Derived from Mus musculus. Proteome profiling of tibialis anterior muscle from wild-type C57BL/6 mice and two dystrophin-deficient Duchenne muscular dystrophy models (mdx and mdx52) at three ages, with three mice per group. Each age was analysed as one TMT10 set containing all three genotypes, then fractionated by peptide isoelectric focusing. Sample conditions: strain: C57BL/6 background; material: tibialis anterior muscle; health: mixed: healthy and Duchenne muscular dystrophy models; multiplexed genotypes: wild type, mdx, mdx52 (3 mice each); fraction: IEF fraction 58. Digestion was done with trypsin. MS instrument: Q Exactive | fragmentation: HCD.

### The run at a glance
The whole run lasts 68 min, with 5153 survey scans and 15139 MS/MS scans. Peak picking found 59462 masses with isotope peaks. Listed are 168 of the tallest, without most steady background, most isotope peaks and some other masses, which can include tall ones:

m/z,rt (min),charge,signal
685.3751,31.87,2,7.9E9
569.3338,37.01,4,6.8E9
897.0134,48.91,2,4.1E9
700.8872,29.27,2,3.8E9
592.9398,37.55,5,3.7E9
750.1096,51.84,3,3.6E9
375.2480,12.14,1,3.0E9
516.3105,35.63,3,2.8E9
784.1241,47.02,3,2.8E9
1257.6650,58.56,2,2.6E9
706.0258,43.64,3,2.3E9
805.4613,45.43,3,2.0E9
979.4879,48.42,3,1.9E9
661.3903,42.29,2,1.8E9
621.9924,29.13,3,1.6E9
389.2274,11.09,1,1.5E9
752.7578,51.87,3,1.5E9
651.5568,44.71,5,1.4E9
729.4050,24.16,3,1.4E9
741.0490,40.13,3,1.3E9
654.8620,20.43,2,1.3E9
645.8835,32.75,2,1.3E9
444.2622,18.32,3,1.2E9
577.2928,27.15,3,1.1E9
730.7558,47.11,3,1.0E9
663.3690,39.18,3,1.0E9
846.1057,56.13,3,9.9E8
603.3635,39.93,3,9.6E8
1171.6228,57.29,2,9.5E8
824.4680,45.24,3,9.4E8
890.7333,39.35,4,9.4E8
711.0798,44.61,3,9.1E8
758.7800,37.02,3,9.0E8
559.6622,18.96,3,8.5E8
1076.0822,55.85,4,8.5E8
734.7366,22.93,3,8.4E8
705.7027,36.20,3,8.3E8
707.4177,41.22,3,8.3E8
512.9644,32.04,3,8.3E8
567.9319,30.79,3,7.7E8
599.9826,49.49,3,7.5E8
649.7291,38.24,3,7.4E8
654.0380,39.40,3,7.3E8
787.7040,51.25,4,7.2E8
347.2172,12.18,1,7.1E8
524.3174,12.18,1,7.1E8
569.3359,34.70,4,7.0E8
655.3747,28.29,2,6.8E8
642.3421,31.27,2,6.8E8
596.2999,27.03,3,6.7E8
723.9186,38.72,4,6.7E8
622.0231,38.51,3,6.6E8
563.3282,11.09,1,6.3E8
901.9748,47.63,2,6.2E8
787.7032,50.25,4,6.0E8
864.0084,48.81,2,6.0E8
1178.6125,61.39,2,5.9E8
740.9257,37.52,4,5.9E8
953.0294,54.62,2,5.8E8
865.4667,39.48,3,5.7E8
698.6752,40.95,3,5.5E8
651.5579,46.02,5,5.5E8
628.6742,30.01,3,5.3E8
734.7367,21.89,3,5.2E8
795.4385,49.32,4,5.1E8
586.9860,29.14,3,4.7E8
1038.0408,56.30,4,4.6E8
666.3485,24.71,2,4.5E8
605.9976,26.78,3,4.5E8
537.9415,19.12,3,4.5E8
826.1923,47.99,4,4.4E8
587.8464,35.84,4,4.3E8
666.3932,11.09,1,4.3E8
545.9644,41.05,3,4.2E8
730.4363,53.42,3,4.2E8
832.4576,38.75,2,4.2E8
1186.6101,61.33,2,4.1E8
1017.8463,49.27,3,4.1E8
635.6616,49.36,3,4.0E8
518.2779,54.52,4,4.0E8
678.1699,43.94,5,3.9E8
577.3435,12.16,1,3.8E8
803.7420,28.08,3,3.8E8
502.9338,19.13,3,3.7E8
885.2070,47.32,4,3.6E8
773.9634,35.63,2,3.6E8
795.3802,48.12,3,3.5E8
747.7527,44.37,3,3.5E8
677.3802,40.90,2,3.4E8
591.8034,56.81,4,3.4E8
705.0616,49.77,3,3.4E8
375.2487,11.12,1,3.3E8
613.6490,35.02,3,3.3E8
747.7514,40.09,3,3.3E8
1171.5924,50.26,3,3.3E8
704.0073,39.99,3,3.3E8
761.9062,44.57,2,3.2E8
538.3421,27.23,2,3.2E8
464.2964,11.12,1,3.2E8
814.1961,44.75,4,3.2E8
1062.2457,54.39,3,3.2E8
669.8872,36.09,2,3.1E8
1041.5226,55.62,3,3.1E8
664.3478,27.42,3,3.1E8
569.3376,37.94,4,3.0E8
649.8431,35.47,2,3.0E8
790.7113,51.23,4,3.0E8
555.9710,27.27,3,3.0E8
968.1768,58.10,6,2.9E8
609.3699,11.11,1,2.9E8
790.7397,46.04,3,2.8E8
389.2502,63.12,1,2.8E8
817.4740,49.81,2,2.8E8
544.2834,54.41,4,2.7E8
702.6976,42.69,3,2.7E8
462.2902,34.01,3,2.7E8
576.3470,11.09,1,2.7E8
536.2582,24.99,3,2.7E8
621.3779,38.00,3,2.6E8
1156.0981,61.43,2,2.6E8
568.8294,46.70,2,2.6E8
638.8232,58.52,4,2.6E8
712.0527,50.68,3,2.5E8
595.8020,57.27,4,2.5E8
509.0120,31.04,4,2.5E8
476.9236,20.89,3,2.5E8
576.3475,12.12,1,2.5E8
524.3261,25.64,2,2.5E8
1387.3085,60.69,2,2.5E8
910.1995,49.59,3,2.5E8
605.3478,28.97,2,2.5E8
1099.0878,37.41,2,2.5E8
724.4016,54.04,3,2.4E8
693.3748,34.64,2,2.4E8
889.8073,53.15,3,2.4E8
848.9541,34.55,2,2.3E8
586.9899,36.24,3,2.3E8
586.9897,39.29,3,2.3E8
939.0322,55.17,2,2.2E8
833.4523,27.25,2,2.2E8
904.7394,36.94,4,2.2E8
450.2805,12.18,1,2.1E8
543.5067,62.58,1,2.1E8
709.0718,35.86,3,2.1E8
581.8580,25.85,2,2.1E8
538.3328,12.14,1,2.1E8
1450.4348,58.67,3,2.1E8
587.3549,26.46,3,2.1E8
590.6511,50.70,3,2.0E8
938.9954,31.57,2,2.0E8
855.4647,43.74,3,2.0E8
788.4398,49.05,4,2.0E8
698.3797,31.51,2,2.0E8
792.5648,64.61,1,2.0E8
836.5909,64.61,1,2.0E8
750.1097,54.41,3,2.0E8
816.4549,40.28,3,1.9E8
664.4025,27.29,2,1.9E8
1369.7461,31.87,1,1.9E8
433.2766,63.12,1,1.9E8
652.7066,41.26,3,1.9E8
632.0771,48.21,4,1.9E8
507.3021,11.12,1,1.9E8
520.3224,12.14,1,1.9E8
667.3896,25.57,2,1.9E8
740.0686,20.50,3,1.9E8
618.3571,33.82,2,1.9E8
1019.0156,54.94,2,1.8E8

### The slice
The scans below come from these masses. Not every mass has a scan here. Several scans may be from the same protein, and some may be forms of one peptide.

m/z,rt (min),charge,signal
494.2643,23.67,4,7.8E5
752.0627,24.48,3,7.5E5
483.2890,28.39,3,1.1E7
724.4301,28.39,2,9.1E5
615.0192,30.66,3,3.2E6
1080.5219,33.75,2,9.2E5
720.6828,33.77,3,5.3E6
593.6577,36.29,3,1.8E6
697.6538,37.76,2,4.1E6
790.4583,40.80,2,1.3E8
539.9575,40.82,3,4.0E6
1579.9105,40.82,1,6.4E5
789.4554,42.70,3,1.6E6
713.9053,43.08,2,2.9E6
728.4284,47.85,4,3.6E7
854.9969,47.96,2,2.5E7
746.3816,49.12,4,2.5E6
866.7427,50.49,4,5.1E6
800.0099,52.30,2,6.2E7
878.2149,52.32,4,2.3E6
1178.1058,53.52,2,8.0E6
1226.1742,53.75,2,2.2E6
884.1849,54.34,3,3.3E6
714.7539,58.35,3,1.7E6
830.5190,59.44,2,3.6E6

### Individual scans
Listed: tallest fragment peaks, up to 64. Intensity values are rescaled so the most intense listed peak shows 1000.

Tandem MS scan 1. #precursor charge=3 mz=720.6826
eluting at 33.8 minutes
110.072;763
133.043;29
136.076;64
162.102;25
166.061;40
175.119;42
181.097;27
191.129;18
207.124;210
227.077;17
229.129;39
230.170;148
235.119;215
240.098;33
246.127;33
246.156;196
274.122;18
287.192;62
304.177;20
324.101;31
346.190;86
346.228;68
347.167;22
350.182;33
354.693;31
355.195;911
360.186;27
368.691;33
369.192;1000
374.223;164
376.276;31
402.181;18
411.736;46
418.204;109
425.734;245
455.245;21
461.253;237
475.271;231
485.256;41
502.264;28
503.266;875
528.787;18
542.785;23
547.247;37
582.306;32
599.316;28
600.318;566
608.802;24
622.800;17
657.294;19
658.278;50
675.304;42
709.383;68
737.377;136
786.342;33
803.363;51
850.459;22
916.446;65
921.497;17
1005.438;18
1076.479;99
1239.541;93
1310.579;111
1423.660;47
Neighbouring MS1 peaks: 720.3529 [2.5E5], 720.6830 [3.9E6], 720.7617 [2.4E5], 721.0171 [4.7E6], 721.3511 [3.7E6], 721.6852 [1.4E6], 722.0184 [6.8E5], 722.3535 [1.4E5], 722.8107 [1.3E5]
Fragment assignments: {"110.07": "immonium H", "133.04": "immonium C(cam)", "136.08": "immonium Y", "181.10": "y3^2", "207.12": "int(PH-CO)", "229.13": "y2-NH3", "230.17": "intact tag", "235.12": "int(PH)", "246.13": "int(C[Carbamidomethyl]L-CO)", "246.16": "y2", "274.12": "int(C[Carbamidomethyl]L)", "287.19": "b1", "324.10": "int(YC[Carbamidomethyl])", "346.23": "a2", "360.19": "b5-H2O^2", "369.19": "b5^2", "374.22": "b2", "402.18": "y7^2", "418.20": "y4", "425.73": "b6^2", "461.25": "b7^2", "475.27": "a3", "485.26": "b3-H2O", "503.27": "b3", "542.79": "b8^2", "547.25": "y5", "582.31": "b4-H2O", "600.32": "b4", "622.80": "b9^2", "657.29": "y6-H2O", "658.28": "y6-NH3", "675.30": "y6", "709.38": "a5", "737.38": "b5", "786.34": "y7-NH3", "803.36": "y7", "850.46": "b6", "916.45": "y8", "921.50": "b7", "1076.48": "y9", "1239.54": "y10", "1310.58": "y11", "1423.66": "y12"}
Proposed sequence: [TMT6plex]-GSEPHLAYC[Carbamidomethyl]LQQEGDRA 99%
Protein: Sphingomyelin phosphodiesterase 2 (Smpd2, O70572)

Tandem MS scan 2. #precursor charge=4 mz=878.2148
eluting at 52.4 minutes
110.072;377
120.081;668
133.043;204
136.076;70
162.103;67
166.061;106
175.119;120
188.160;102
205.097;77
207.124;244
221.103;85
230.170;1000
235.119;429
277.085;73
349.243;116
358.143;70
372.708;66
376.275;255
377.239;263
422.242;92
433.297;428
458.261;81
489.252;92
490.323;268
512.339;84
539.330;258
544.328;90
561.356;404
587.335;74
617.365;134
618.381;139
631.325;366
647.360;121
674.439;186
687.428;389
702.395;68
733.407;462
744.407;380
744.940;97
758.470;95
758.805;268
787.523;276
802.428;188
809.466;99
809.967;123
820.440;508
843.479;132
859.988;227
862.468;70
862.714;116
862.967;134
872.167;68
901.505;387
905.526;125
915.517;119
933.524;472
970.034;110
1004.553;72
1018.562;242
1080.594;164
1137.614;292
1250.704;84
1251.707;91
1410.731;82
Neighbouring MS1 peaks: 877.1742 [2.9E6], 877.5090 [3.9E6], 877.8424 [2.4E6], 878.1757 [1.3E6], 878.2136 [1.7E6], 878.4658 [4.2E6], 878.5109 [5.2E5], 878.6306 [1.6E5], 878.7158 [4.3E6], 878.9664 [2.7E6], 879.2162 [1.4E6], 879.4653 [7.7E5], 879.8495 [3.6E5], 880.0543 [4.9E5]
Fragment assignments: {"110.07": "immonium H", "120.08": "immonium F", "133.04": "immonium C(cam)", "205.10": "int(FG)", "207.12": "int(PH-CO)", "230.17": "intact tag", "235.12": "int(PH)", "349.24": "a1", "376.28": "y1", "377.24": "b1", "433.30": "y2", "490.32": "b2", "544.33": "y3-NH3", "561.36": "y3", "587.34": "int(DNK[TMT6plex])", "618.38": "b3", "674.44": "y4", "687.43": "y8^2", "733.41": "b4", "744.94": "y9^2", "787.52": "y5", "802.43": "b5-H2O", "809.47": "y10^2", "809.97": "y10^2 M+1", "820.44": "b5", "859.99": "y11^2", "905.53": "a6", "915.52": "b6-H2O", "933.52": "b6", "1080.59": "b7", "1137.61": "b8", "1250.70": "b9", "1251.71": "b9 M+1", "1410.73": "b10"}
Proposed sequence: [TMT6plex]-FIQDSIFGLC[Carbamidomethyl]PHM[Oxidation]TEDNK[TMT6plex]DLIQGK[TMT6plex] 99%
Protein: Protein disulfide-isomerase A3 (Pdia3, P27773)

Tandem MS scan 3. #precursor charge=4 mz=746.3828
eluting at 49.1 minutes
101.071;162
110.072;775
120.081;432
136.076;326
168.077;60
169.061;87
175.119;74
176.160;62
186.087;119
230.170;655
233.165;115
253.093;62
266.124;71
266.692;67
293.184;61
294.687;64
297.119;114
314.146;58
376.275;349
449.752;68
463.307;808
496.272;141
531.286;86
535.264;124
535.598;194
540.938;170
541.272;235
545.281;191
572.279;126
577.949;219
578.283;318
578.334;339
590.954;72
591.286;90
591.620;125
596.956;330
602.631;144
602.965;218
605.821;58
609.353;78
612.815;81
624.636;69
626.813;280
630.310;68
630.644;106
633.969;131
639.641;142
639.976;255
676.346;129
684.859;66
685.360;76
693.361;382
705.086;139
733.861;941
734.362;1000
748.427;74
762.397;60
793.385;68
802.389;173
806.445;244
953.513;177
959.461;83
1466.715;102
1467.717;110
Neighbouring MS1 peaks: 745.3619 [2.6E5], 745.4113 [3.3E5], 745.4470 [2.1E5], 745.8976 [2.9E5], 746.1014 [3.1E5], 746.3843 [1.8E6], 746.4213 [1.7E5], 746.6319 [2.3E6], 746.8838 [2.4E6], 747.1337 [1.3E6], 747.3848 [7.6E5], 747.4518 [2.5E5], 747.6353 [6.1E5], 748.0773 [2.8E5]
Fragment assignments: {"101.07": "immonium Q", "110.07": "immonium H", "120.08": "immonium F", "136.08": "immonium Y", "186.09": "int(QG)", "230.17": "intact tag", "253.09": "int(DH)", "266.12": "int(HQ)", "314.15": "int(QGQ)", "376.28": "y1", "463.31": "y2", "535.26": "b10^3", "535.60": "b10^3 M+1", "545.28": "b6^2", "577.95": "b11^3", "578.28": "b11^3 M+1", "578.33": "y3", "596.96": "b12^3", "626.81": "b7^2", "639.64": "b13^3", "639.98": "b13^3 M+1", "676.35": "b8^2", "693.36": "y4", "733.86": "b9^2", "734.36": "b9^2 M+1", "762.40": "b4-NH3", "793.39": "b10-H2O^2", "802.39": "b10^2", "806.45": "y5", "953.51": "y6", "1466.72": "b9", "1467.72": "b9 M+1"}
Proposed sequence: [TMT6plex]-TREYFYYVDHQGQLFLDDSK[TMT6plex] 99%
Protein: UPF0598 protein C8orf82 homolog (Q8VE95)

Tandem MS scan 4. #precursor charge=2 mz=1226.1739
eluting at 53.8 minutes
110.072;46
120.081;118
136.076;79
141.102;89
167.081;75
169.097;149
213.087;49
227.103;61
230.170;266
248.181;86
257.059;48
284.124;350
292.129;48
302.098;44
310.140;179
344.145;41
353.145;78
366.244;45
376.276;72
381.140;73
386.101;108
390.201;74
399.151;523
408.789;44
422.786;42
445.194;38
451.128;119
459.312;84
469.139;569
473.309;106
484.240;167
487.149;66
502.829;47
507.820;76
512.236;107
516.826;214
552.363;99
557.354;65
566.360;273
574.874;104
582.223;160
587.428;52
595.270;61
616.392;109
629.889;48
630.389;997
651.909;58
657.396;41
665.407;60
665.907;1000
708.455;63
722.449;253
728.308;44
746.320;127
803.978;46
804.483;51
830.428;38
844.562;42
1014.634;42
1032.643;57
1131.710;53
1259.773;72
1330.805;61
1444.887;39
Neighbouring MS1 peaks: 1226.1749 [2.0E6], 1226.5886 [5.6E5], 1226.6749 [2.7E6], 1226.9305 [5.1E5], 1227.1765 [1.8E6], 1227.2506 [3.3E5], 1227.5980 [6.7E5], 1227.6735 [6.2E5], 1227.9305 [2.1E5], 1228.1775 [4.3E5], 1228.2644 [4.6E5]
Fragment assignments: {"136.08": "immonium Y", "230.17": "intact tag", "284.12": "int(PAD)", "302.10": "int(ADD)", "344.15": "int(DDL)", "399.15": "int(PADD)", "445.19": "y4-H2O", "512.24": "int(PADDL)", "587.43": "b1", "657.40": "b9-NH3^2", "665.91": "b9^2", "722.45": "b10^2", "728.31": "y7-H2O", "746.32": "y7", "803.98": "b11^2", "804.48": "b11^2 M+1", "844.56": "b4", "1014.63": "b6-H2O", "1032.64": "b6", "1131.71": "b7", "1259.77": "b8", "1330.81": "b9"}
Proposed sequence: [TMT6plex]-K[TMT6plex]GSITSVQAIYVPADDLTD 99%
Protein: ATP synthase F(1) complex catalytic subunit beta, mitochondrial (Atp5f1b, P56480)

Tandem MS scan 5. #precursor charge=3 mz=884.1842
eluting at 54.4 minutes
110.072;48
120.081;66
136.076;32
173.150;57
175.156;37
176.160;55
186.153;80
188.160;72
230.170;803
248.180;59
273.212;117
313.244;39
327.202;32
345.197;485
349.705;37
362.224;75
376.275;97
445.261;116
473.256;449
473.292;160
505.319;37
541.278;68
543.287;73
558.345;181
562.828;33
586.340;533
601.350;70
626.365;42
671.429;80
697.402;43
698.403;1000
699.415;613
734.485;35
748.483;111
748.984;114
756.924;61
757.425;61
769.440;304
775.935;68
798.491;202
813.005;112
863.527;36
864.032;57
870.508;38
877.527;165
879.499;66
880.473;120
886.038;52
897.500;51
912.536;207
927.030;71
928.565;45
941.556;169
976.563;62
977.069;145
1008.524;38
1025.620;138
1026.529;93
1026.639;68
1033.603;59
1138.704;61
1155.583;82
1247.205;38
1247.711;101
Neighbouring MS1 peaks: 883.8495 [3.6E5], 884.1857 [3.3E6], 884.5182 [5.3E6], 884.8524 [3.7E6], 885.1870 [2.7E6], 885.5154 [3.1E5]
Fragment assignments: {"230.17": "intact tag", "327.20": "int(IVN)", "345.20": "b1", "349.71": "y4^2", "376.28": "y1", "445.26": "a2", "473.26": "b2", "473.29": "y2", "558.35": "a3", "586.34": "b3", "601.35": "y3", "698.40": "y4", "748.48": "b9^2", "748.98": "b9^2 M+1", "756.92": "y9^2", "757.43": "y9^2 M+1", "769.44": "y5", "798.49": "b5", "813.01": "b10^2", "877.53": "b11^2", "880.47": "y6-NH3", "897.50": "y6", "912.54": "b6", "927.03": "y12^2", "941.56": "b12^2", "976.56": "y13^2", "977.07": "b13^2", "1008.52": "y7-H2O", "1025.62": "b7", "1138.70": "b8", "1155.58": "y8"}
Proposed sequence: [TMT6plex]-DQLIVNLLK[TMT6plex]EEQAPQN[Ammonia-loss]K[TMT6plex] 70%
Protein: L-lactate dehydrogenase A chain (Ldha, P06151), if the peptide is right

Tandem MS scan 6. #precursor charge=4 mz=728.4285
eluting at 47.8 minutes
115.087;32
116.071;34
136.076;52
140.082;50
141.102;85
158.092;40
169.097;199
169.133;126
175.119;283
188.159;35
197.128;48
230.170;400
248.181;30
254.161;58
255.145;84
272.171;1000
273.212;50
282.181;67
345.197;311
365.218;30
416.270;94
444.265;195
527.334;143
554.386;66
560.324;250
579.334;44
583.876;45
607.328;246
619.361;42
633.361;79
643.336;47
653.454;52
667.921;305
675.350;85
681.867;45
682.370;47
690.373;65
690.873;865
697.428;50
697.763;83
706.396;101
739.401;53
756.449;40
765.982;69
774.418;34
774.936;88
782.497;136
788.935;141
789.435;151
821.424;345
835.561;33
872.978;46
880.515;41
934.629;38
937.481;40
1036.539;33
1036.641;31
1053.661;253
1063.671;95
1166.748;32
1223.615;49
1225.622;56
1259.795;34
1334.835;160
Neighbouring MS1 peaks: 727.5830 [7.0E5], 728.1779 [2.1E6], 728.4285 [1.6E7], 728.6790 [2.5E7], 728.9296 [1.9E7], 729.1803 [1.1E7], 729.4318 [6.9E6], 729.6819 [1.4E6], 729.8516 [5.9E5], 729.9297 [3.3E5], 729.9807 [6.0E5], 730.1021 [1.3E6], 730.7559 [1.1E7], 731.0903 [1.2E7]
Fragment assignments: {"136.08": "immonium Y", "141.10": "int(PA-CO)", "158.09": "y1-NH3", "169.10": "int(PA)", "169.13": "int(PV-CO)", "175.12": "y1", "197.13": "int(PV)", "230.17": "intact tag", "254.16": "y2-H2O", "255.15": "y2-NH3", "272.17": "y2", "282.18": "int(PAL)", "345.20": "b1", "365.22": "int(PVPA)", "416.27": "a2", "444.27": "b2", "527.33": "y7^2", "554.39": "int(PVK[TMT6plex])", "560.32": "int(DSK[TMT6plex])", "579.33": "a3", "583.88": "y8^2", "607.33": "b3", "633.36": "b7^2", "653.45": "int(PVK[TMT6plex]V)", "667.92": "y10^2", "675.35": "int(DSK[TMT6plex]D)", "681.87": "b8-H2O^2", "682.37": "b8-H2O^2 M+1", "690.87": "b8^2", "697.43": "y15^3", "697.76": "y15^3 M+1", "706.40": "b4", "739.40": "b9^2", "765.98": "y12^2", "782.50": "int(PVK[TMT6plex]VE)", "788.94": "b10^2", "789.44": "b10^2 M+1", "821.42": "b5", "835.56": "int(PALPVK[TMT6plex])", "872.98": "b12^2", "880.52": "b18^3", "1036.64": "y7-NH3", "1053.66": "y7", "1166.75": "y8", "1334.84": "y10"}
Proposed sequence: [TMT6plex]-DVYVDSK[TMT6plex]DPVPALPVK[TMT6plex]VEPR 99%
Protein: NADH dehydrogenase [ubiquinone] 1 alpha subcomplex assembly factor 4 (Ndufaf4, Q9D1H6)

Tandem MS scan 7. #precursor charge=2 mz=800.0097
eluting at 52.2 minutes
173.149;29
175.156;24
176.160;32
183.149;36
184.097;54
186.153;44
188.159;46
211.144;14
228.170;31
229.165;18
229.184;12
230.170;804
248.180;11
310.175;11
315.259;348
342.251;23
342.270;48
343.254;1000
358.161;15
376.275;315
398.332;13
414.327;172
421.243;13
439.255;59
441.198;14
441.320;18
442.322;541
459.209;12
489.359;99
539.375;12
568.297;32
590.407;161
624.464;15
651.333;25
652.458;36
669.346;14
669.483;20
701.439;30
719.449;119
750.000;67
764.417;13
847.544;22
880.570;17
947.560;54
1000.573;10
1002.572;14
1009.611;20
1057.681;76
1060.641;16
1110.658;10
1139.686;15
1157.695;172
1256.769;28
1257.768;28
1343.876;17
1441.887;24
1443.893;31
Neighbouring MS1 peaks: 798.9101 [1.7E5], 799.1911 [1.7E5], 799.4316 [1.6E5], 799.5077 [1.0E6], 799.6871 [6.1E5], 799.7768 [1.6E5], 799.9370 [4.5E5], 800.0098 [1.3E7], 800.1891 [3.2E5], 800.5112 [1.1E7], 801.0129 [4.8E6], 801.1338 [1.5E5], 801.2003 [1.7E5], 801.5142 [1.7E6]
Fragment assignments: {"183.15": "int(PL-CO)", "211.14": "int(PL)", "230.17": "intact tag", "315.26": "a1", "343.25": "b1", "358.16": "int(K[Succinyl]E)", "376.28": "y1", "414.33": "a2", "439.26": "int(PLK[Succinyl])", "441.20": "int(K[Succinyl]ET-H2O)", "442.32": "b2", "459.21": "int(K[Succinyl]ET)", "489.36": "y2", "539.38": "b3", "568.30": "int(PLK[Succinyl]E)", "590.41": "y3", "624.46": "a4", "652.46": "b4", "669.35": "int(PLK[Succinyl]ET)", "701.44": "y4-H2O", "719.45": "y4", "880.57": "b5", "947.56": "y5", "1009.61": "b6", "1060.64": "y6", "1110.66": "b7", "1139.69": "y7-H2O", "1157.70": "y7", "1256.77": "y8", "1257.77": "y8 M+1"}
Proposed sequence: [TMT6plex]-LVPLK[Succinyl]ETIK[TMT6plex] 90%
Protein: ATP synthase F(1) complex catalytic subunit beta, mitochondrial (Atp5f1b, P56480)

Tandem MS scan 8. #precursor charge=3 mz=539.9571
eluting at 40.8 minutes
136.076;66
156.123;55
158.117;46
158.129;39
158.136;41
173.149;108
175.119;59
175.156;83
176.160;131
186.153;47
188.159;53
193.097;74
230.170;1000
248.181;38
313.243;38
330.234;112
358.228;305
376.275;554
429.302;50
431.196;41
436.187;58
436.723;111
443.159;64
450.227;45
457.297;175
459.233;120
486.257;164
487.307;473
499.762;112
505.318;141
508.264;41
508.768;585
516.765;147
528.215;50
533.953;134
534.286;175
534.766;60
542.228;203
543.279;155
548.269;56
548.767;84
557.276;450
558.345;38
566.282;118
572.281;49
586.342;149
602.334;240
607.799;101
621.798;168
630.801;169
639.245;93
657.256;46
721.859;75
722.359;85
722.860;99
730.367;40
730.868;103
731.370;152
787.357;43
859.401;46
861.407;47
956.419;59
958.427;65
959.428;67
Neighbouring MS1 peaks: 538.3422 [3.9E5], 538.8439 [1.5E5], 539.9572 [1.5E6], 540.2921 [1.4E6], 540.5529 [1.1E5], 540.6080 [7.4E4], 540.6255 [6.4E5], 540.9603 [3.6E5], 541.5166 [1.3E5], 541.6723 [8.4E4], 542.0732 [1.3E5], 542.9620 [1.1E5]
Fragment assignments: none made
Proposed sequence: none found

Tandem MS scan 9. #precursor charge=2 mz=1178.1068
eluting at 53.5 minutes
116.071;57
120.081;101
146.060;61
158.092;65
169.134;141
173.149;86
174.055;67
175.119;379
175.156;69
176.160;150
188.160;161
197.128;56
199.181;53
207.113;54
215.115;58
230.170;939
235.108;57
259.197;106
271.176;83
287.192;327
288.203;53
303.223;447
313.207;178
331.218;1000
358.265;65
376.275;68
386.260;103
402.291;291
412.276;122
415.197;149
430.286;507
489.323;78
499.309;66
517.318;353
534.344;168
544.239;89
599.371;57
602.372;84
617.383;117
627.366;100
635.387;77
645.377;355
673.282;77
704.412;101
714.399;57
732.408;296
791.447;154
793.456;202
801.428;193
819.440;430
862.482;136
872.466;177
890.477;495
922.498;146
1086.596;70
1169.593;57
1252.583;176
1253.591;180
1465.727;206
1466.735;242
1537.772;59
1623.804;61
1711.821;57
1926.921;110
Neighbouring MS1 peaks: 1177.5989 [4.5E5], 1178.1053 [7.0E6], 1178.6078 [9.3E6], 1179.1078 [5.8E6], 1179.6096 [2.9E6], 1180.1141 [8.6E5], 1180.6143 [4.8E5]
Fragment assignments: {"120.08": "immonium F", "158.09": "y1-NH3", "169.13": "int(PV-CO)", "175.12": "y1", "197.13": "int(PV)", "207.11": "int(SF-CO)", "230.17": "intact tag", "235.11": "int(SF)", "271.18": "y2-NH3", "288.20": "y2", "303.22": "a1", "331.22": "b1", "402.29": "a2", "412.28": "b2-H2O", "415.20": "int(PVW[Dioxidation])", "430.29": "b2", "489.32": "a3", "499.31": "b3-H2O", "517.32": "b3", "544.24": "int(PVW[Dioxidation]E)", "617.38": "y5-H2O", "627.37": "b4-H2O", "635.39": "y5", "645.38": "b4", "673.28": "int(PVW[Dioxidation]EE)", "704.41": "a5", "714.40": "b5-H2O", "732.41": "b5", "791.45": "a6", "793.46": "y7", "801.43": "b6-H2O", "819.44": "b6", "862.48": "a7", "872.47": "b7-H2O", "890.48": "b7", "922.50": "y8", "1086.60": "b9", "1169.59": "precursor-NH3^2", "1252.58": "y10-NH3", "1253.59": "y10-NH3 M+1", "1465.73": "y12", "1466.74": "y12 M+1", "1623.80": "y14"}
Proposed sequence: [TMT6plex]-TVSQSSAPVW[Dioxidation]EESASFLIR 90%
Protein: Extended synaptotagmin-1 (Esyt1, Q3U7R1)

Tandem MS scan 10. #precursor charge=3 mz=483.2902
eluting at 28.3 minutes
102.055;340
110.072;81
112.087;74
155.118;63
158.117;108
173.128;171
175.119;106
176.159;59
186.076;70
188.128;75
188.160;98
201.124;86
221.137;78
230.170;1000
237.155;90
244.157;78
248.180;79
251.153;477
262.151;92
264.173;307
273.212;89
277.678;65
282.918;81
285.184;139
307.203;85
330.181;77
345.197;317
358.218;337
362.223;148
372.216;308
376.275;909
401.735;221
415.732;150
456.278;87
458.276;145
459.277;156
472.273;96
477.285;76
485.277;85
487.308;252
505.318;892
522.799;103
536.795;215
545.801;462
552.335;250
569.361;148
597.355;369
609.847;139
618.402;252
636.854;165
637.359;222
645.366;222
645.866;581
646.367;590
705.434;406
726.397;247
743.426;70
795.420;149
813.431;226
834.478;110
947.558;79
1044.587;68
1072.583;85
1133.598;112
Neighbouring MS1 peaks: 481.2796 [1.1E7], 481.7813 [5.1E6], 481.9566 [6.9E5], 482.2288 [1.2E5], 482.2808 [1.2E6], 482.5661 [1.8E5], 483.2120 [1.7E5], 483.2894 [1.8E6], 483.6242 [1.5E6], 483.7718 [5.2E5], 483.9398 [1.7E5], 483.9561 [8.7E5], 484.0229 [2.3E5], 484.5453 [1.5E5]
Fragment assignments: {"102.06": "immonium E", "112.09": "immonium R-NH3", "173.13": "int(SL-CO)", "201.12": "int(SL)", "230.17": "intact tag", "244.16": "y2-H2O^2", "251.15": "b2^2", "345.20": "b1", "372.22": "b4^2", "376.28": "y1", "415.73": "b5^2", "472.27": "b6^2", "477.29": "precursor-H2O^3", "487.31": "y2-H2O", "505.32": "y2", "536.80": "b7^2", "552.34": "y7^2", "597.36": "b3-NH3", "618.40": "y3", "705.43": "y4", "726.40": "b4-NH3", "743.43": "b4", "813.43": "b5-NH3", "834.48": "y5", "947.56": "y6", "1044.59": "a7", "1072.58": "b7"}
Proposed sequence: [TMT6plex]-DRIESLEK[TMT6plex] 99%
Protein: Cell division cycle 5-like protein (Cdc5l, Q6A068)

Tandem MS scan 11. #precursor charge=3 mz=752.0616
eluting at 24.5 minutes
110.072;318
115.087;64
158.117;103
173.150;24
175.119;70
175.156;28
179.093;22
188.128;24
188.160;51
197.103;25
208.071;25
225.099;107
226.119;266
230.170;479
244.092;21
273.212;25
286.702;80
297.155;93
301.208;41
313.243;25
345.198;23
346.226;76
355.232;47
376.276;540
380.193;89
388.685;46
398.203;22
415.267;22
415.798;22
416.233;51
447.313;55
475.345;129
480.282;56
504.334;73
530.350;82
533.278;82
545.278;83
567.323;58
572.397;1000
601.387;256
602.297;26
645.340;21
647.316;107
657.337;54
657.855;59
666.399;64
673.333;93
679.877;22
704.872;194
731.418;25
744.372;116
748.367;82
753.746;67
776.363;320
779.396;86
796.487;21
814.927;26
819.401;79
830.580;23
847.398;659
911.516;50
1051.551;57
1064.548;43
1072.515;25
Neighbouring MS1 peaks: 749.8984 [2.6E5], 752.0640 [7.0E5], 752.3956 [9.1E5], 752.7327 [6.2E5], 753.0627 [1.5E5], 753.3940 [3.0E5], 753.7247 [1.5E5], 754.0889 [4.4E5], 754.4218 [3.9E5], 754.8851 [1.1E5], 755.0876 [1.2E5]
Fragment assignments: {"110.07": "immonium H", "197.10": "int(SH-CO)", "225.10": "int(SH)", "226.12": "int(PQ)", "230.17": "intact tag", "244.09": "int(EN)", "286.70": "y3^2", "297.16": "int(APQ)", "355.23": "y4^2", "376.28": "y1", "398.20": "int(PQAT)", "475.35": "y2", "533.28": "b3", "572.40": "y3", "647.32": "b4", "748.37": "a5", "776.36": "b5", "796.49": "y5", "819.40": "a6", "847.40": "b6", "911.52": "y6", "1072.52": "b8"}
Proposed sequence: [TMT6plex]-SSENEAPQATVDSHPVK[TMT6plex] 99%
Protein: Transforming acidic coiled-coil-containing protein 1 (Tacc1, Q6Y685)

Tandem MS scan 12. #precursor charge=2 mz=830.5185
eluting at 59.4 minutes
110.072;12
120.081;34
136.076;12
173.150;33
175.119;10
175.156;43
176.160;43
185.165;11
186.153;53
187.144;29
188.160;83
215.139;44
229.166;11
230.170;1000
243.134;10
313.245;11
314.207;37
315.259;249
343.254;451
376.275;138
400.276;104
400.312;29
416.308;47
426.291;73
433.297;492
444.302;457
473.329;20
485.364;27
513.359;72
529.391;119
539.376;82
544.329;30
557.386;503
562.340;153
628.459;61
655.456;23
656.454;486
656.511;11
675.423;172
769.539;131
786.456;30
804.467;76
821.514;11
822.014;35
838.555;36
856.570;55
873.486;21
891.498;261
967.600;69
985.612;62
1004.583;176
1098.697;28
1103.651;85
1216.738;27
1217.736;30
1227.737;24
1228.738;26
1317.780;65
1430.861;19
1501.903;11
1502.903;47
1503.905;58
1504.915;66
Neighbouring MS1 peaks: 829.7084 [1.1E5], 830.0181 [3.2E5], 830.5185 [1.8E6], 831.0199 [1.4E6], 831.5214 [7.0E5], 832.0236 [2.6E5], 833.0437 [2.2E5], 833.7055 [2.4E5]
Fragment assignments: {"187.14": "int(TL-CO)", "215.14": "int(TL)", "230.17": "intact tag", "243.13": "int(EL)", "314.21": "int(TLV)", "315.26": "a1", "343.25": "b1", "376.28": "y1", "416.31": "a2", "426.29": "b2-H2O", "433.30": "y2", "444.30": "b2", "529.39": "a3", "539.38": "b3-H2O", "544.33": "y3-H2O", "557.39": "b3", "562.34": "y3", "628.46": "a4", "656.45": "b4", "675.42": "y4", "769.54": "b5", "786.46": "y5-H2O", "804.47": "y5", "821.51": "precursor-H2O^2", "838.56": "b6-H2O", "856.57": "b6", "873.49": "y6-H2O", "891.50": "y6", "967.60": "b7-H2O", "985.61": "b7", "1004.58": "y7", "1098.70": "b8", "1103.65": "y8", "1216.74": "y9", "1217.74": "y9 M+1", "1227.74": "b9", "1228.74": "b9 M+1", "1317.78": "y10"}
Proposed sequence: [TMT6plex]-LTLVISELEGK[TMT6plex] 99%
Protein: Tripartite motif-containing protein 26 (Trim26, Q99PN3)

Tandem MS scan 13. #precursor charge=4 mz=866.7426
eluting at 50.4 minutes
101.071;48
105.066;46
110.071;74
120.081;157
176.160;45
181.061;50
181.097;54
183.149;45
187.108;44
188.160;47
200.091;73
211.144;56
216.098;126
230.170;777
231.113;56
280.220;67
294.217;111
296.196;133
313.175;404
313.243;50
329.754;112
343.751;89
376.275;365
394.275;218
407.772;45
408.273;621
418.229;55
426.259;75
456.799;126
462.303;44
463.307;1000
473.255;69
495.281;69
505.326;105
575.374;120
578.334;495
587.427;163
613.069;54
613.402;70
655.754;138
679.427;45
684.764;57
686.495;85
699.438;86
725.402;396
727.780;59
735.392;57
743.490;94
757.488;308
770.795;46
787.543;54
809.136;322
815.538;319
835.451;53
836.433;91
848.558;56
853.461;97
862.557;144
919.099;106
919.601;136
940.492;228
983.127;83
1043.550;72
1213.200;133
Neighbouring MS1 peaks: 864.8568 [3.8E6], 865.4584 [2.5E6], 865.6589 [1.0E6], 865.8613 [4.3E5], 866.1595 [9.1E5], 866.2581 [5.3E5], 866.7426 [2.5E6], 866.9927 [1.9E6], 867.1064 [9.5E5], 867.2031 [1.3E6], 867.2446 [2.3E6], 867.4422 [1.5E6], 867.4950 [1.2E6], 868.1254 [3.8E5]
Fragment assignments: {"101.07": "immonium Q", "120.08": "immonium F", "183.15": "int(PL-CO)", "187.11": "int(VS)", "211.14": "int(PL)", "216.10": "int(QS)", "230.17": "intact tag", "294.22": "b1^2", "343.75": "b2^2", "376.28": "y1", "408.27": "b3^2", "418.23": "y5-H2O^2", "456.80": "b4^2", "463.31": "y2", "505.33": "b5^2", "575.37": "b9^3", "578.33": "y3", "587.43": "b1", "613.07": "b10^3", "613.40": "b10^3 M+1", "655.75": "b11^3", "684.76": "b12^3", "686.50": "b2", "699.44": "int(PPFK[TMT6plex])", "725.40": "y4", "727.78": "b13^3", "757.49": "b7^2", "770.80": "b14^3", "787.54": "a3", "809.14": "b15^3", "815.54": "b3", "835.45": "y5-H2O", "836.43": "y5-NH3", "853.46": "y5", "862.56": "b9^2", "919.10": "b10^2", "919.60": "b10^2 M+1", "940.49": "y6", "983.13": "b11^2", "1213.20": "b15^2"}
Proposed sequence: [TMT6plex]-K[TMT6plex]VEPPFK[TMT6plex]PLLQSEEDVSQFDSK[TMT6plex] 99%
Protein: Ribosomal protein S6 kinase beta-1 (Rps6kb1, Q8BSK8)

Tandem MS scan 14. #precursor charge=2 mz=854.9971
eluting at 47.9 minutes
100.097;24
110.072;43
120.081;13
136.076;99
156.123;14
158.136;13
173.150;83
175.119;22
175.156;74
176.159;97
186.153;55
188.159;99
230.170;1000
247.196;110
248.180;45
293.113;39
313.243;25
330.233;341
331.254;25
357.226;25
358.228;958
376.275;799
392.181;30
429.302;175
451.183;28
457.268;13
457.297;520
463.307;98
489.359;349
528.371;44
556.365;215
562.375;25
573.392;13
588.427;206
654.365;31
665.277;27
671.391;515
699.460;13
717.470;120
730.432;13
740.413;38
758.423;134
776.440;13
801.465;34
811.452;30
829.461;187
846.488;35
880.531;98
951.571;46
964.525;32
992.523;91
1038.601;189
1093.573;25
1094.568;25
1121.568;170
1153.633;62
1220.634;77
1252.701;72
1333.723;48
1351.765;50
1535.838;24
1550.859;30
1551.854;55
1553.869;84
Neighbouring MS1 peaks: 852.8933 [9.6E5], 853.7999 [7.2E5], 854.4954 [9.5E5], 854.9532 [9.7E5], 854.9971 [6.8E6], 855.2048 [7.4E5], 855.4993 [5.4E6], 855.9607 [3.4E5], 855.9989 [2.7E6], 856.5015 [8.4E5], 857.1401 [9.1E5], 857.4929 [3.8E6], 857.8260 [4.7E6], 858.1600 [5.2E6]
Fragment assignments: {"136.08": "immonium Y", "230.17": "intact tag", "293.11": "int(YE)", "330.23": "a1", "358.23": "b1", "376.28": "y1", "392.18": "int(YEV)", "429.30": "a2", "451.18": "int(SAYE)", "457.30": "b2", "489.36": "y2", "528.37": "a3", "556.37": "b3", "588.43": "y3", "654.37": "b4-NH3", "671.39": "b4", "699.46": "y4-H2O", "717.47": "y4", "730.43": "a5", "740.41": "b5-H2O", "758.42": "b5", "801.47": "a6", "811.45": "b6-H2O", "829.46": "b6", "846.49": "precursor-NH3^2", "880.53": "y5", "951.57": "y6", "964.53": "a7", "992.52": "b7", "1038.60": "y7", "1093.57": "a8", "1094.57": "a8 M+1", "1121.57": "b8", "1153.63": "y8", "1220.63": "b9", "1252.70": "y9", "1333.72": "b10", "1351.77": "y10"}
Proposed sequence: [TMT6plex]-QVVDSAYEVIK[TMT6plex] 99%
Protein: L-lactate dehydrogenase A chain (Ldha, P06151)

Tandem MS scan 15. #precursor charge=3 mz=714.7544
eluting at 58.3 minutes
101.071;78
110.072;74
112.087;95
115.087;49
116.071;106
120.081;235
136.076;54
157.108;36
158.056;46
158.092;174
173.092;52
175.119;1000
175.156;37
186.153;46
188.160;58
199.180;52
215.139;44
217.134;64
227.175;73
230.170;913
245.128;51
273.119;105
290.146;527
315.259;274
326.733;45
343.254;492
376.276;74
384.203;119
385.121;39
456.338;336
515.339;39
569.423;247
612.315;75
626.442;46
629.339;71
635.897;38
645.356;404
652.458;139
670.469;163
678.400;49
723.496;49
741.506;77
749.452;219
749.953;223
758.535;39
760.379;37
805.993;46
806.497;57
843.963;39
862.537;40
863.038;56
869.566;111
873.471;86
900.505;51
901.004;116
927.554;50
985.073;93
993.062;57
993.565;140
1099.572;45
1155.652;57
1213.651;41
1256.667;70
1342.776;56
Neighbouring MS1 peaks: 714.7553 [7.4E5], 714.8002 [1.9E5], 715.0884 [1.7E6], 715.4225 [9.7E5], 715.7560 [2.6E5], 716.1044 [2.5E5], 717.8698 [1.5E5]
Fragment assignments: {"101.07": "immonium Q", "112.09": "immonium R-NH3", "120.08": "immonium F", "157.11": "y1-H2O", "158.09": "y1-NH3", "173.09": "int(TA)", "175.12": "y1", "199.18": "int(IL-CO)", "215.14": "int(LT)", "217.13": "int(PF-CO)", "227.18": "int(IL)", "230.17": "intact tag", "245.13": "int(PF)", "273.12": "y2-NH3", "290.15": "y2", "315.26": "a1", "343.25": "b1", "456.34": "b2", "569.42": "b3", "629.34": "int(PFRLD)", "645.36": "y5", "652.46": "b4-H2O", "670.47": "b4", "723.50": "b5-H2O", "741.51": "b5", "749.45": "b11^2", "749.95": "b11^2 M+1", "760.38": "y6", "805.99": "b12^2", "806.50": "b12^2 M+1", "843.96": "y14^2", "862.54": "b13^2", "863.04": "b13^2 M+1", "869.57": "b6", "873.47": "y7", "900.51": "y15^2", "1256.67": "y10-NH3"}
Proposed sequence: [TMT6plex]-IILTAQPFRLDLLEDR 99%
Protein: Neutral alpha-glucosidase AB (Ganab, Q8BHN3)

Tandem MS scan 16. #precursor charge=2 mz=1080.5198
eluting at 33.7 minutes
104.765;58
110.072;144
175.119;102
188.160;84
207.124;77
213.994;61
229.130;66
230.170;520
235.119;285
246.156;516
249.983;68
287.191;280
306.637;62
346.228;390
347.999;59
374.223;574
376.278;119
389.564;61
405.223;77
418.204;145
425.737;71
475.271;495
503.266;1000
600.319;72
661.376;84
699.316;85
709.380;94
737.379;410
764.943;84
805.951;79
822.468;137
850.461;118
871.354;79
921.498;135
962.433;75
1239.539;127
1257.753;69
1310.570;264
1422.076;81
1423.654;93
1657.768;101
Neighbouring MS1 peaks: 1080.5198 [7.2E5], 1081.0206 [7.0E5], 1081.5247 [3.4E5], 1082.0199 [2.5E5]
Same neutral mass as scan 1, at another charge and at about the same time. Shared peaks include scan 1's b5, b6, b7, y2, y4, y10, y11 and y12.
Fragment assignments: {"110.07": "immonium H", "207.12": "int(PH-CO)", "229.13": "y2-NH3", "230.17": "intact tag", "235.12": "int(PH)", "246.16": "y2", "287.19": "b1", "346.23": "a2", "374.22": "b2", "418.20": "y4", "475.27": "a3", "503.27": "b3", "600.32": "b4", "709.38": "a5", "737.38": "b5", "822.47": "a6", "850.46": "b6", "921.50": "b7", "1239.54": "y10", "1310.57": "y11", "1423.65": "y12", "1657.77": "y14"}
Proposed sequence: [TMT6plex]-GSEPHLAYC[Carbamidomethyl]LQQEGDRA 99%
Protein: Sphingomyelin phosphodiesterase 2 (Smpd2, O70572)

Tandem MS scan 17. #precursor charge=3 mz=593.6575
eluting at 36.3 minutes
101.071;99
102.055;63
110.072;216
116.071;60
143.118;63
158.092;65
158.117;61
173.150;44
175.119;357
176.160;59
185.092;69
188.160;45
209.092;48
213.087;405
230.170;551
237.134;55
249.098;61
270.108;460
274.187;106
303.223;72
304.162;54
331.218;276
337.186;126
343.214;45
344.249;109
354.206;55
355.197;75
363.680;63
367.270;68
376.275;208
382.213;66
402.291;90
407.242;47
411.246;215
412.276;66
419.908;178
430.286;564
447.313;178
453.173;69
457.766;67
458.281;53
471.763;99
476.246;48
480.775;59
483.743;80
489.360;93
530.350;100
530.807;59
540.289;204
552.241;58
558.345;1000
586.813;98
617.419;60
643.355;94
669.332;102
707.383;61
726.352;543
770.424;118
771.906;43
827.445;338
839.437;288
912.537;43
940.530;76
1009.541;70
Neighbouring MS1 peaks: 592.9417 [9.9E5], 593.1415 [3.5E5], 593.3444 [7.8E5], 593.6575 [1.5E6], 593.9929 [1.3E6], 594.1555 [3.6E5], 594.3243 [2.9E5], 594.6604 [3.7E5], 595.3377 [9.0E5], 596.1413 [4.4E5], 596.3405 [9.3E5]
Fragment assignments: {"101.07": "immonium Q", "102.06": "immonium E", "110.07": "immonium H", "158.09": "y1-NH3", "175.12": "y1", "185.09": "int(PN[Deamidated]-CO)", "213.09": "int(PN[Deamidated])", "230.17": "intact tag", "237.13": "int(HV)", "270.11": "int(PN[Deamidated]G)", "274.19": "y2", "303.22": "a1", "331.22": "b1", "363.68": "y6^2", "402.29": "a2", "411.25": "y3", "412.28": "b2-H2O", "430.29": "b2", "453.17": "int(GEEH)", "530.35": "a3", "540.29": "y4", "558.35": "b3", "669.33": "y5", "726.35": "y6", "770.42": "b5", "827.45": "b6", "839.44": "y7", "912.54": "a7", "940.53": "b7", "1009.54": "y9"}
Proposed sequence: [TMT6plex]-TVQPN[Deamidated]GLLGEEHVR 95%
Protein: FK506-binding protein 15 (Fkbp15, Q6P9Q6)

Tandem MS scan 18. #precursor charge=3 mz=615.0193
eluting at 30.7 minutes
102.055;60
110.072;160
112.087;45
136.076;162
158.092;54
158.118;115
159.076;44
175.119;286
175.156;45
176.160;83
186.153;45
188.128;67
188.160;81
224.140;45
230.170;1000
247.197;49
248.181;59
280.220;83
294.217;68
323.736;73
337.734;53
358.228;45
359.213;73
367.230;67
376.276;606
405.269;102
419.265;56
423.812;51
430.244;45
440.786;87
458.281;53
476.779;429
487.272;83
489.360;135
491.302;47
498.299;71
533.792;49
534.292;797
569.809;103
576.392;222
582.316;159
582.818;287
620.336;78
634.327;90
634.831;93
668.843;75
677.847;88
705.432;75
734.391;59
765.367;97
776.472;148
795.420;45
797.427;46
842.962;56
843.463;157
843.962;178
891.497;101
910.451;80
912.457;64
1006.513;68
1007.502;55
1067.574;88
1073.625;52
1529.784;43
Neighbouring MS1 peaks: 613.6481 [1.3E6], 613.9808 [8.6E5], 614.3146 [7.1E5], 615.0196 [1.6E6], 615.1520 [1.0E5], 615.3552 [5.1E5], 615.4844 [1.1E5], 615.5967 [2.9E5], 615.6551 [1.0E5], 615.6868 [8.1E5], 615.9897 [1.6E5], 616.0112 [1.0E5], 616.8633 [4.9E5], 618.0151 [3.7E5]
Fragment assignments: {"102.06": "immonium E", "136.08": "immonium Y", "230.17": "intact tag", "294.22": "b1^2", "337.73": "b2^2", "376.28": "y1", "419.27": "b3^2", "476.78": "b4^2", "489.36": "y2", "534.29": "b5^2", "569.81": "b6^2", "576.39": "y3", "634.33": "b7^2", "634.83": "b7^2 M+1", "668.84": "b8-H2O^2", "677.85": "b8^2", "705.43": "y4", "734.39": "b9^2", "776.47": "y5", "891.50": "y6", "1067.57": "b5"}
Proposed sequence: [TMT6plex]-K[TMT6plex]SYDDAESLK[TMT6plex] 99%
Protein: DNA topoisomerase 2-beta (Top2b, Q64511)

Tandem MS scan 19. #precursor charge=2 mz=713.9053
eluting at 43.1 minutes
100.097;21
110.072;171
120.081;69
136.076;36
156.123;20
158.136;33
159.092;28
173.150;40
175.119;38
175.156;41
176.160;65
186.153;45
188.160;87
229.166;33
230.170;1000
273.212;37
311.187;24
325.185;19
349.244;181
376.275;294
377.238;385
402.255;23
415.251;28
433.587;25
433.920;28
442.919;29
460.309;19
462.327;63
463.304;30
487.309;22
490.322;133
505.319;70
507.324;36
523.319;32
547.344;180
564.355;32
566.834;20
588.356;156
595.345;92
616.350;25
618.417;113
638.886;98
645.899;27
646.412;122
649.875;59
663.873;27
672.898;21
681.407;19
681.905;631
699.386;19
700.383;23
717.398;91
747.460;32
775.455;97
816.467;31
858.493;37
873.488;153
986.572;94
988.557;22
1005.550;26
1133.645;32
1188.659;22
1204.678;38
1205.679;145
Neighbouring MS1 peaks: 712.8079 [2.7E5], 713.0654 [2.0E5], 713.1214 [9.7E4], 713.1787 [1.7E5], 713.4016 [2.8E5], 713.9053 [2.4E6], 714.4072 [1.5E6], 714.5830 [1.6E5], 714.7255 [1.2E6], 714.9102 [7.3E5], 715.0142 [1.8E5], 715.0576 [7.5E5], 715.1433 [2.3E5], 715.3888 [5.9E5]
Fragment assignments: {"120.08": "immonium F", "230.17": "intact tag", "349.24": "a1", "376.28": "y1", "377.24": "b1", "462.33": "a2", "487.31": "y2-H2O", "490.32": "b2", "505.32": "y2", "547.34": "b3", "588.36": "y3-CH4SO", "618.42": "a4", "646.41": "b4", "681.91": "precursor-CH4SO^2", "717.40": "y4-CH4SO", "747.46": "a5", "775.46": "b5", "816.47": "y5-CH4SO", "858.49": "b6-CH4SO", "873.49": "y6-CH4SO", "986.57": "y7-CH4SO"}
Proposed sequence: [TMT6plex]-FLGVEM[Oxidation]EK[TMT6plex] 99%
Protein: Ras GTPase-activating-like protein IQGAP2 (Iqgap2, Q3UQ44)

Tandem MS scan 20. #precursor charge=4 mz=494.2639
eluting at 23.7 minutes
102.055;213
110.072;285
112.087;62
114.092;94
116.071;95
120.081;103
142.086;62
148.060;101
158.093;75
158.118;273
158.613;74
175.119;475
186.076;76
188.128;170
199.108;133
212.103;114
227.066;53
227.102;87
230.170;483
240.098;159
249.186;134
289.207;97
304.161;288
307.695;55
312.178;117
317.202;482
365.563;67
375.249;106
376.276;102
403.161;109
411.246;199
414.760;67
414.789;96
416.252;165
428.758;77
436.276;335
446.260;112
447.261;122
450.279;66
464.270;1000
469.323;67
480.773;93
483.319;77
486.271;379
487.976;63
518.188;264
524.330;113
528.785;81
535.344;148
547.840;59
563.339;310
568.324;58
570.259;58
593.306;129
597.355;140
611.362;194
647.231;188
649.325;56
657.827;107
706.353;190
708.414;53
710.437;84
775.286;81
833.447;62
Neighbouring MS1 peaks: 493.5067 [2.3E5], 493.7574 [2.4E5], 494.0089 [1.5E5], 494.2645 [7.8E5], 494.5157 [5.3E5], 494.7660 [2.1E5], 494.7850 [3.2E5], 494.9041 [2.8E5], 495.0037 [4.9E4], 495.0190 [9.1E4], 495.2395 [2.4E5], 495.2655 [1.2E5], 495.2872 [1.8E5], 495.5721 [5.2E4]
Fragment assignments: {"102.06": "immonium E", "110.07": "immonium H", "112.09": "immonium R-NH3", "120.08": "immonium F", "158.09": "y1-NH3", "175.12": "y1", "199.11": "int(PE-CO)", "227.10": "int(PE)", "230.17": "intact tag", "289.21": "a1", "304.16": "y2", "317.20": "b1", "436.28": "a2", "446.26": "b2-H2O", "464.27": "b2", "528.79": "y6^2", "535.34": "a3", "563.34": "b3", "570.26": "y4", "593.31": "y7^2", "657.83": "y8^2", "706.35": "y9^2"}
Proposed sequence: [TMT6plex]-SFVPEEEK[TMT6plex]HEER 99%
Protein: PHD finger protein 14 (Phf14, Q9D4H9)

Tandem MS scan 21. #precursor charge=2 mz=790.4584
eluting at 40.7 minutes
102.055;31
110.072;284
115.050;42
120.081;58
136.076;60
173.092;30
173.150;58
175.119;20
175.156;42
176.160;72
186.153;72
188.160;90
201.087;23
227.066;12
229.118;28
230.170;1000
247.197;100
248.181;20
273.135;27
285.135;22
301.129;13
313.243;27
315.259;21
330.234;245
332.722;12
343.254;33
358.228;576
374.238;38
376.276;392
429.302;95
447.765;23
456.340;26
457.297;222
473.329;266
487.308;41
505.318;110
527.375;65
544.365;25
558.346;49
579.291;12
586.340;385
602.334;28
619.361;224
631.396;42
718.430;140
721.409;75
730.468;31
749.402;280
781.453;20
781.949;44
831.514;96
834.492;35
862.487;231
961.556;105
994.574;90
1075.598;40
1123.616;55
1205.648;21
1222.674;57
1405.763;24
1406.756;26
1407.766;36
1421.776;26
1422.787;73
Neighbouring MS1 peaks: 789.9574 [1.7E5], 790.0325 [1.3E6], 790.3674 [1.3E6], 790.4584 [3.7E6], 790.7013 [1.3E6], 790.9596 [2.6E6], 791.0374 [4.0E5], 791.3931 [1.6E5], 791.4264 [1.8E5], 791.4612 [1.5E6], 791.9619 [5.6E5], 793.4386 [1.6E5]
Fragment assignments: {"102.06": "immonium E", "136.08": "immonium Y", "229.12": "int(VE)", "230.17": "intact tag", "330.23": "a1", "358.23": "b1", "376.28": "y1", "429.30": "a2", "457.30": "b2", "487.31": "y2-H2O", "505.32": "y2", "558.35": "a3", "586.34": "b3", "602.33": "y3-NH3", "619.36": "y3", "718.43": "y4", "721.41": "a4", "749.40": "b4", "781.45": "precursor-H2O^2", "781.95": "precursor-NH3^2", "831.51": "y5", "834.49": "a5", "862.49": "b5", "961.56": "b6", "994.57": "y6", "1075.60": "b7", "1123.62": "y7"}
Proposed sequence: [TMT6plex]-QVEYLVNEK[TMT6plex] 99%
Protein: Aspartate aminotransferase, cytoplasmic (Got1, P05201)

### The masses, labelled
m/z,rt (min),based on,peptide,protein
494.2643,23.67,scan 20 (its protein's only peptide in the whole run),[TMT6plex]-SFVPEEEK[TMT6plex]HEER,Phf14 (rests on one peptide)
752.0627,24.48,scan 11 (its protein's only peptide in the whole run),[TMT6plex]-SSENEAPQATVDSHPVK[TMT6plex],Tacc1 (rests on one peptide)
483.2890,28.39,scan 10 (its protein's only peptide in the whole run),[TMT6plex]-DRIESLEK[TMT6plex],Cdc5l (rests on one peptide)
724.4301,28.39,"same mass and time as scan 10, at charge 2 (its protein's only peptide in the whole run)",[TMT6plex]-DRIESLEK[TMT6plex],Cdc5l (rests on one peptide)
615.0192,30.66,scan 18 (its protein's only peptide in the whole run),[TMT6plex]-K[TMT6plex]SYDDAESLK[TMT6plex],Top2b (rests on one peptide)
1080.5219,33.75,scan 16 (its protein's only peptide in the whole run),[TMT6plex]-GSEPHLAYC[Carbamidomethyl]LQQEGDRA,Smpd2 (rests on one peptide)
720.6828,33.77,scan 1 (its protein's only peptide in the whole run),[TMT6plex]-GSEPHLAYC[Carbamidomethyl]LQQEGDRA,Smpd2 (rests on one peptide)
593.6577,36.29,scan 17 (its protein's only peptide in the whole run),[TMT6plex]-TVQPN[Deamidated]GLLGEEHVR,Fkbp15 (rests on one peptide)
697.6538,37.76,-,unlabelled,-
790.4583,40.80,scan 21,[TMT6plex]-QVEYLVNEK[TMT6plex],Got1
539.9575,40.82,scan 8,unlabelled,-
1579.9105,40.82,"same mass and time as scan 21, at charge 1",[TMT6plex]-QVEYLVNEK[TMT6plex],Got1
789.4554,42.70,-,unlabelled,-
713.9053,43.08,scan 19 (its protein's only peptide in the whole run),[TMT6plex]-FLGVEM[Oxidation]EK[TMT6plex],Iqgap2 (rests on one peptide)
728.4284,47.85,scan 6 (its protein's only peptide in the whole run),[TMT6plex]-DVYVDSK[TMT6plex]DPVPALPVK[TMT6plex]VEPR,Ndufaf4 (rests on one peptide)
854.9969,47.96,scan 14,[TMT6plex]-QVVDSAYEVIK[TMT6plex],Ldha
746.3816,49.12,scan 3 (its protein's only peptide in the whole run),[TMT6plex]-TREYFYYVDHQGQLFLDDSK[TMT6plex],UPF0598 protein C8orf82 homolog (Q8VE95) (rests on one peptide)
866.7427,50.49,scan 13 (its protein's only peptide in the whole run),[TMT6plex]-K[TMT6plex]VEPPFK[TMT6plex]PLLQSEEDVSQFDSK[TMT6plex],Rps6kb1 (rests on one peptide)
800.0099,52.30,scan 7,[TMT6plex]-LVPLK[Succinyl]ETIK[TMT6plex],Atp5f1b
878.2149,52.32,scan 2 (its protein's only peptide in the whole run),[TMT6plex]-FIQDSIFGLC[Carbamidomethyl]PHM[Oxidation]TEDNK[TMT6plex]DLIQGK[TMT6plex],Pdia3 (rests on one peptide)
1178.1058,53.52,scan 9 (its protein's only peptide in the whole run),[TMT6plex]-TVSQSSAPVW[Dioxidation]EESASFLIR,Esyt1 (rests on one peptide)
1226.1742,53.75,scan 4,[TMT6plex]-K[TMT6plex]GSITSVQAIYVPADDLTD,Atp5f1b
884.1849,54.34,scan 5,[TMT6plex]-DQLIVNLLK[TMT6plex]EEQAPQN[Ammonia-loss]K[TMT6plex] (uncertain),"Ldha, if the peptide is right"
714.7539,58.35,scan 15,[TMT6plex]-IILTAQPFRLDLLEDR,Ganab
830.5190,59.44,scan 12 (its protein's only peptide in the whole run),[TMT6plex]-LTLVISELEGK[TMT6plex],Trim26 (rests on one peptide)

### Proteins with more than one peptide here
- Scans 4 and 7: 2 peptides of ATP synthase F(1) complex catalytic subunit beta, mitochondrial (Atp5f1b, P56480). These scans cover residues 351-369 and 481-489 of its 529 residues.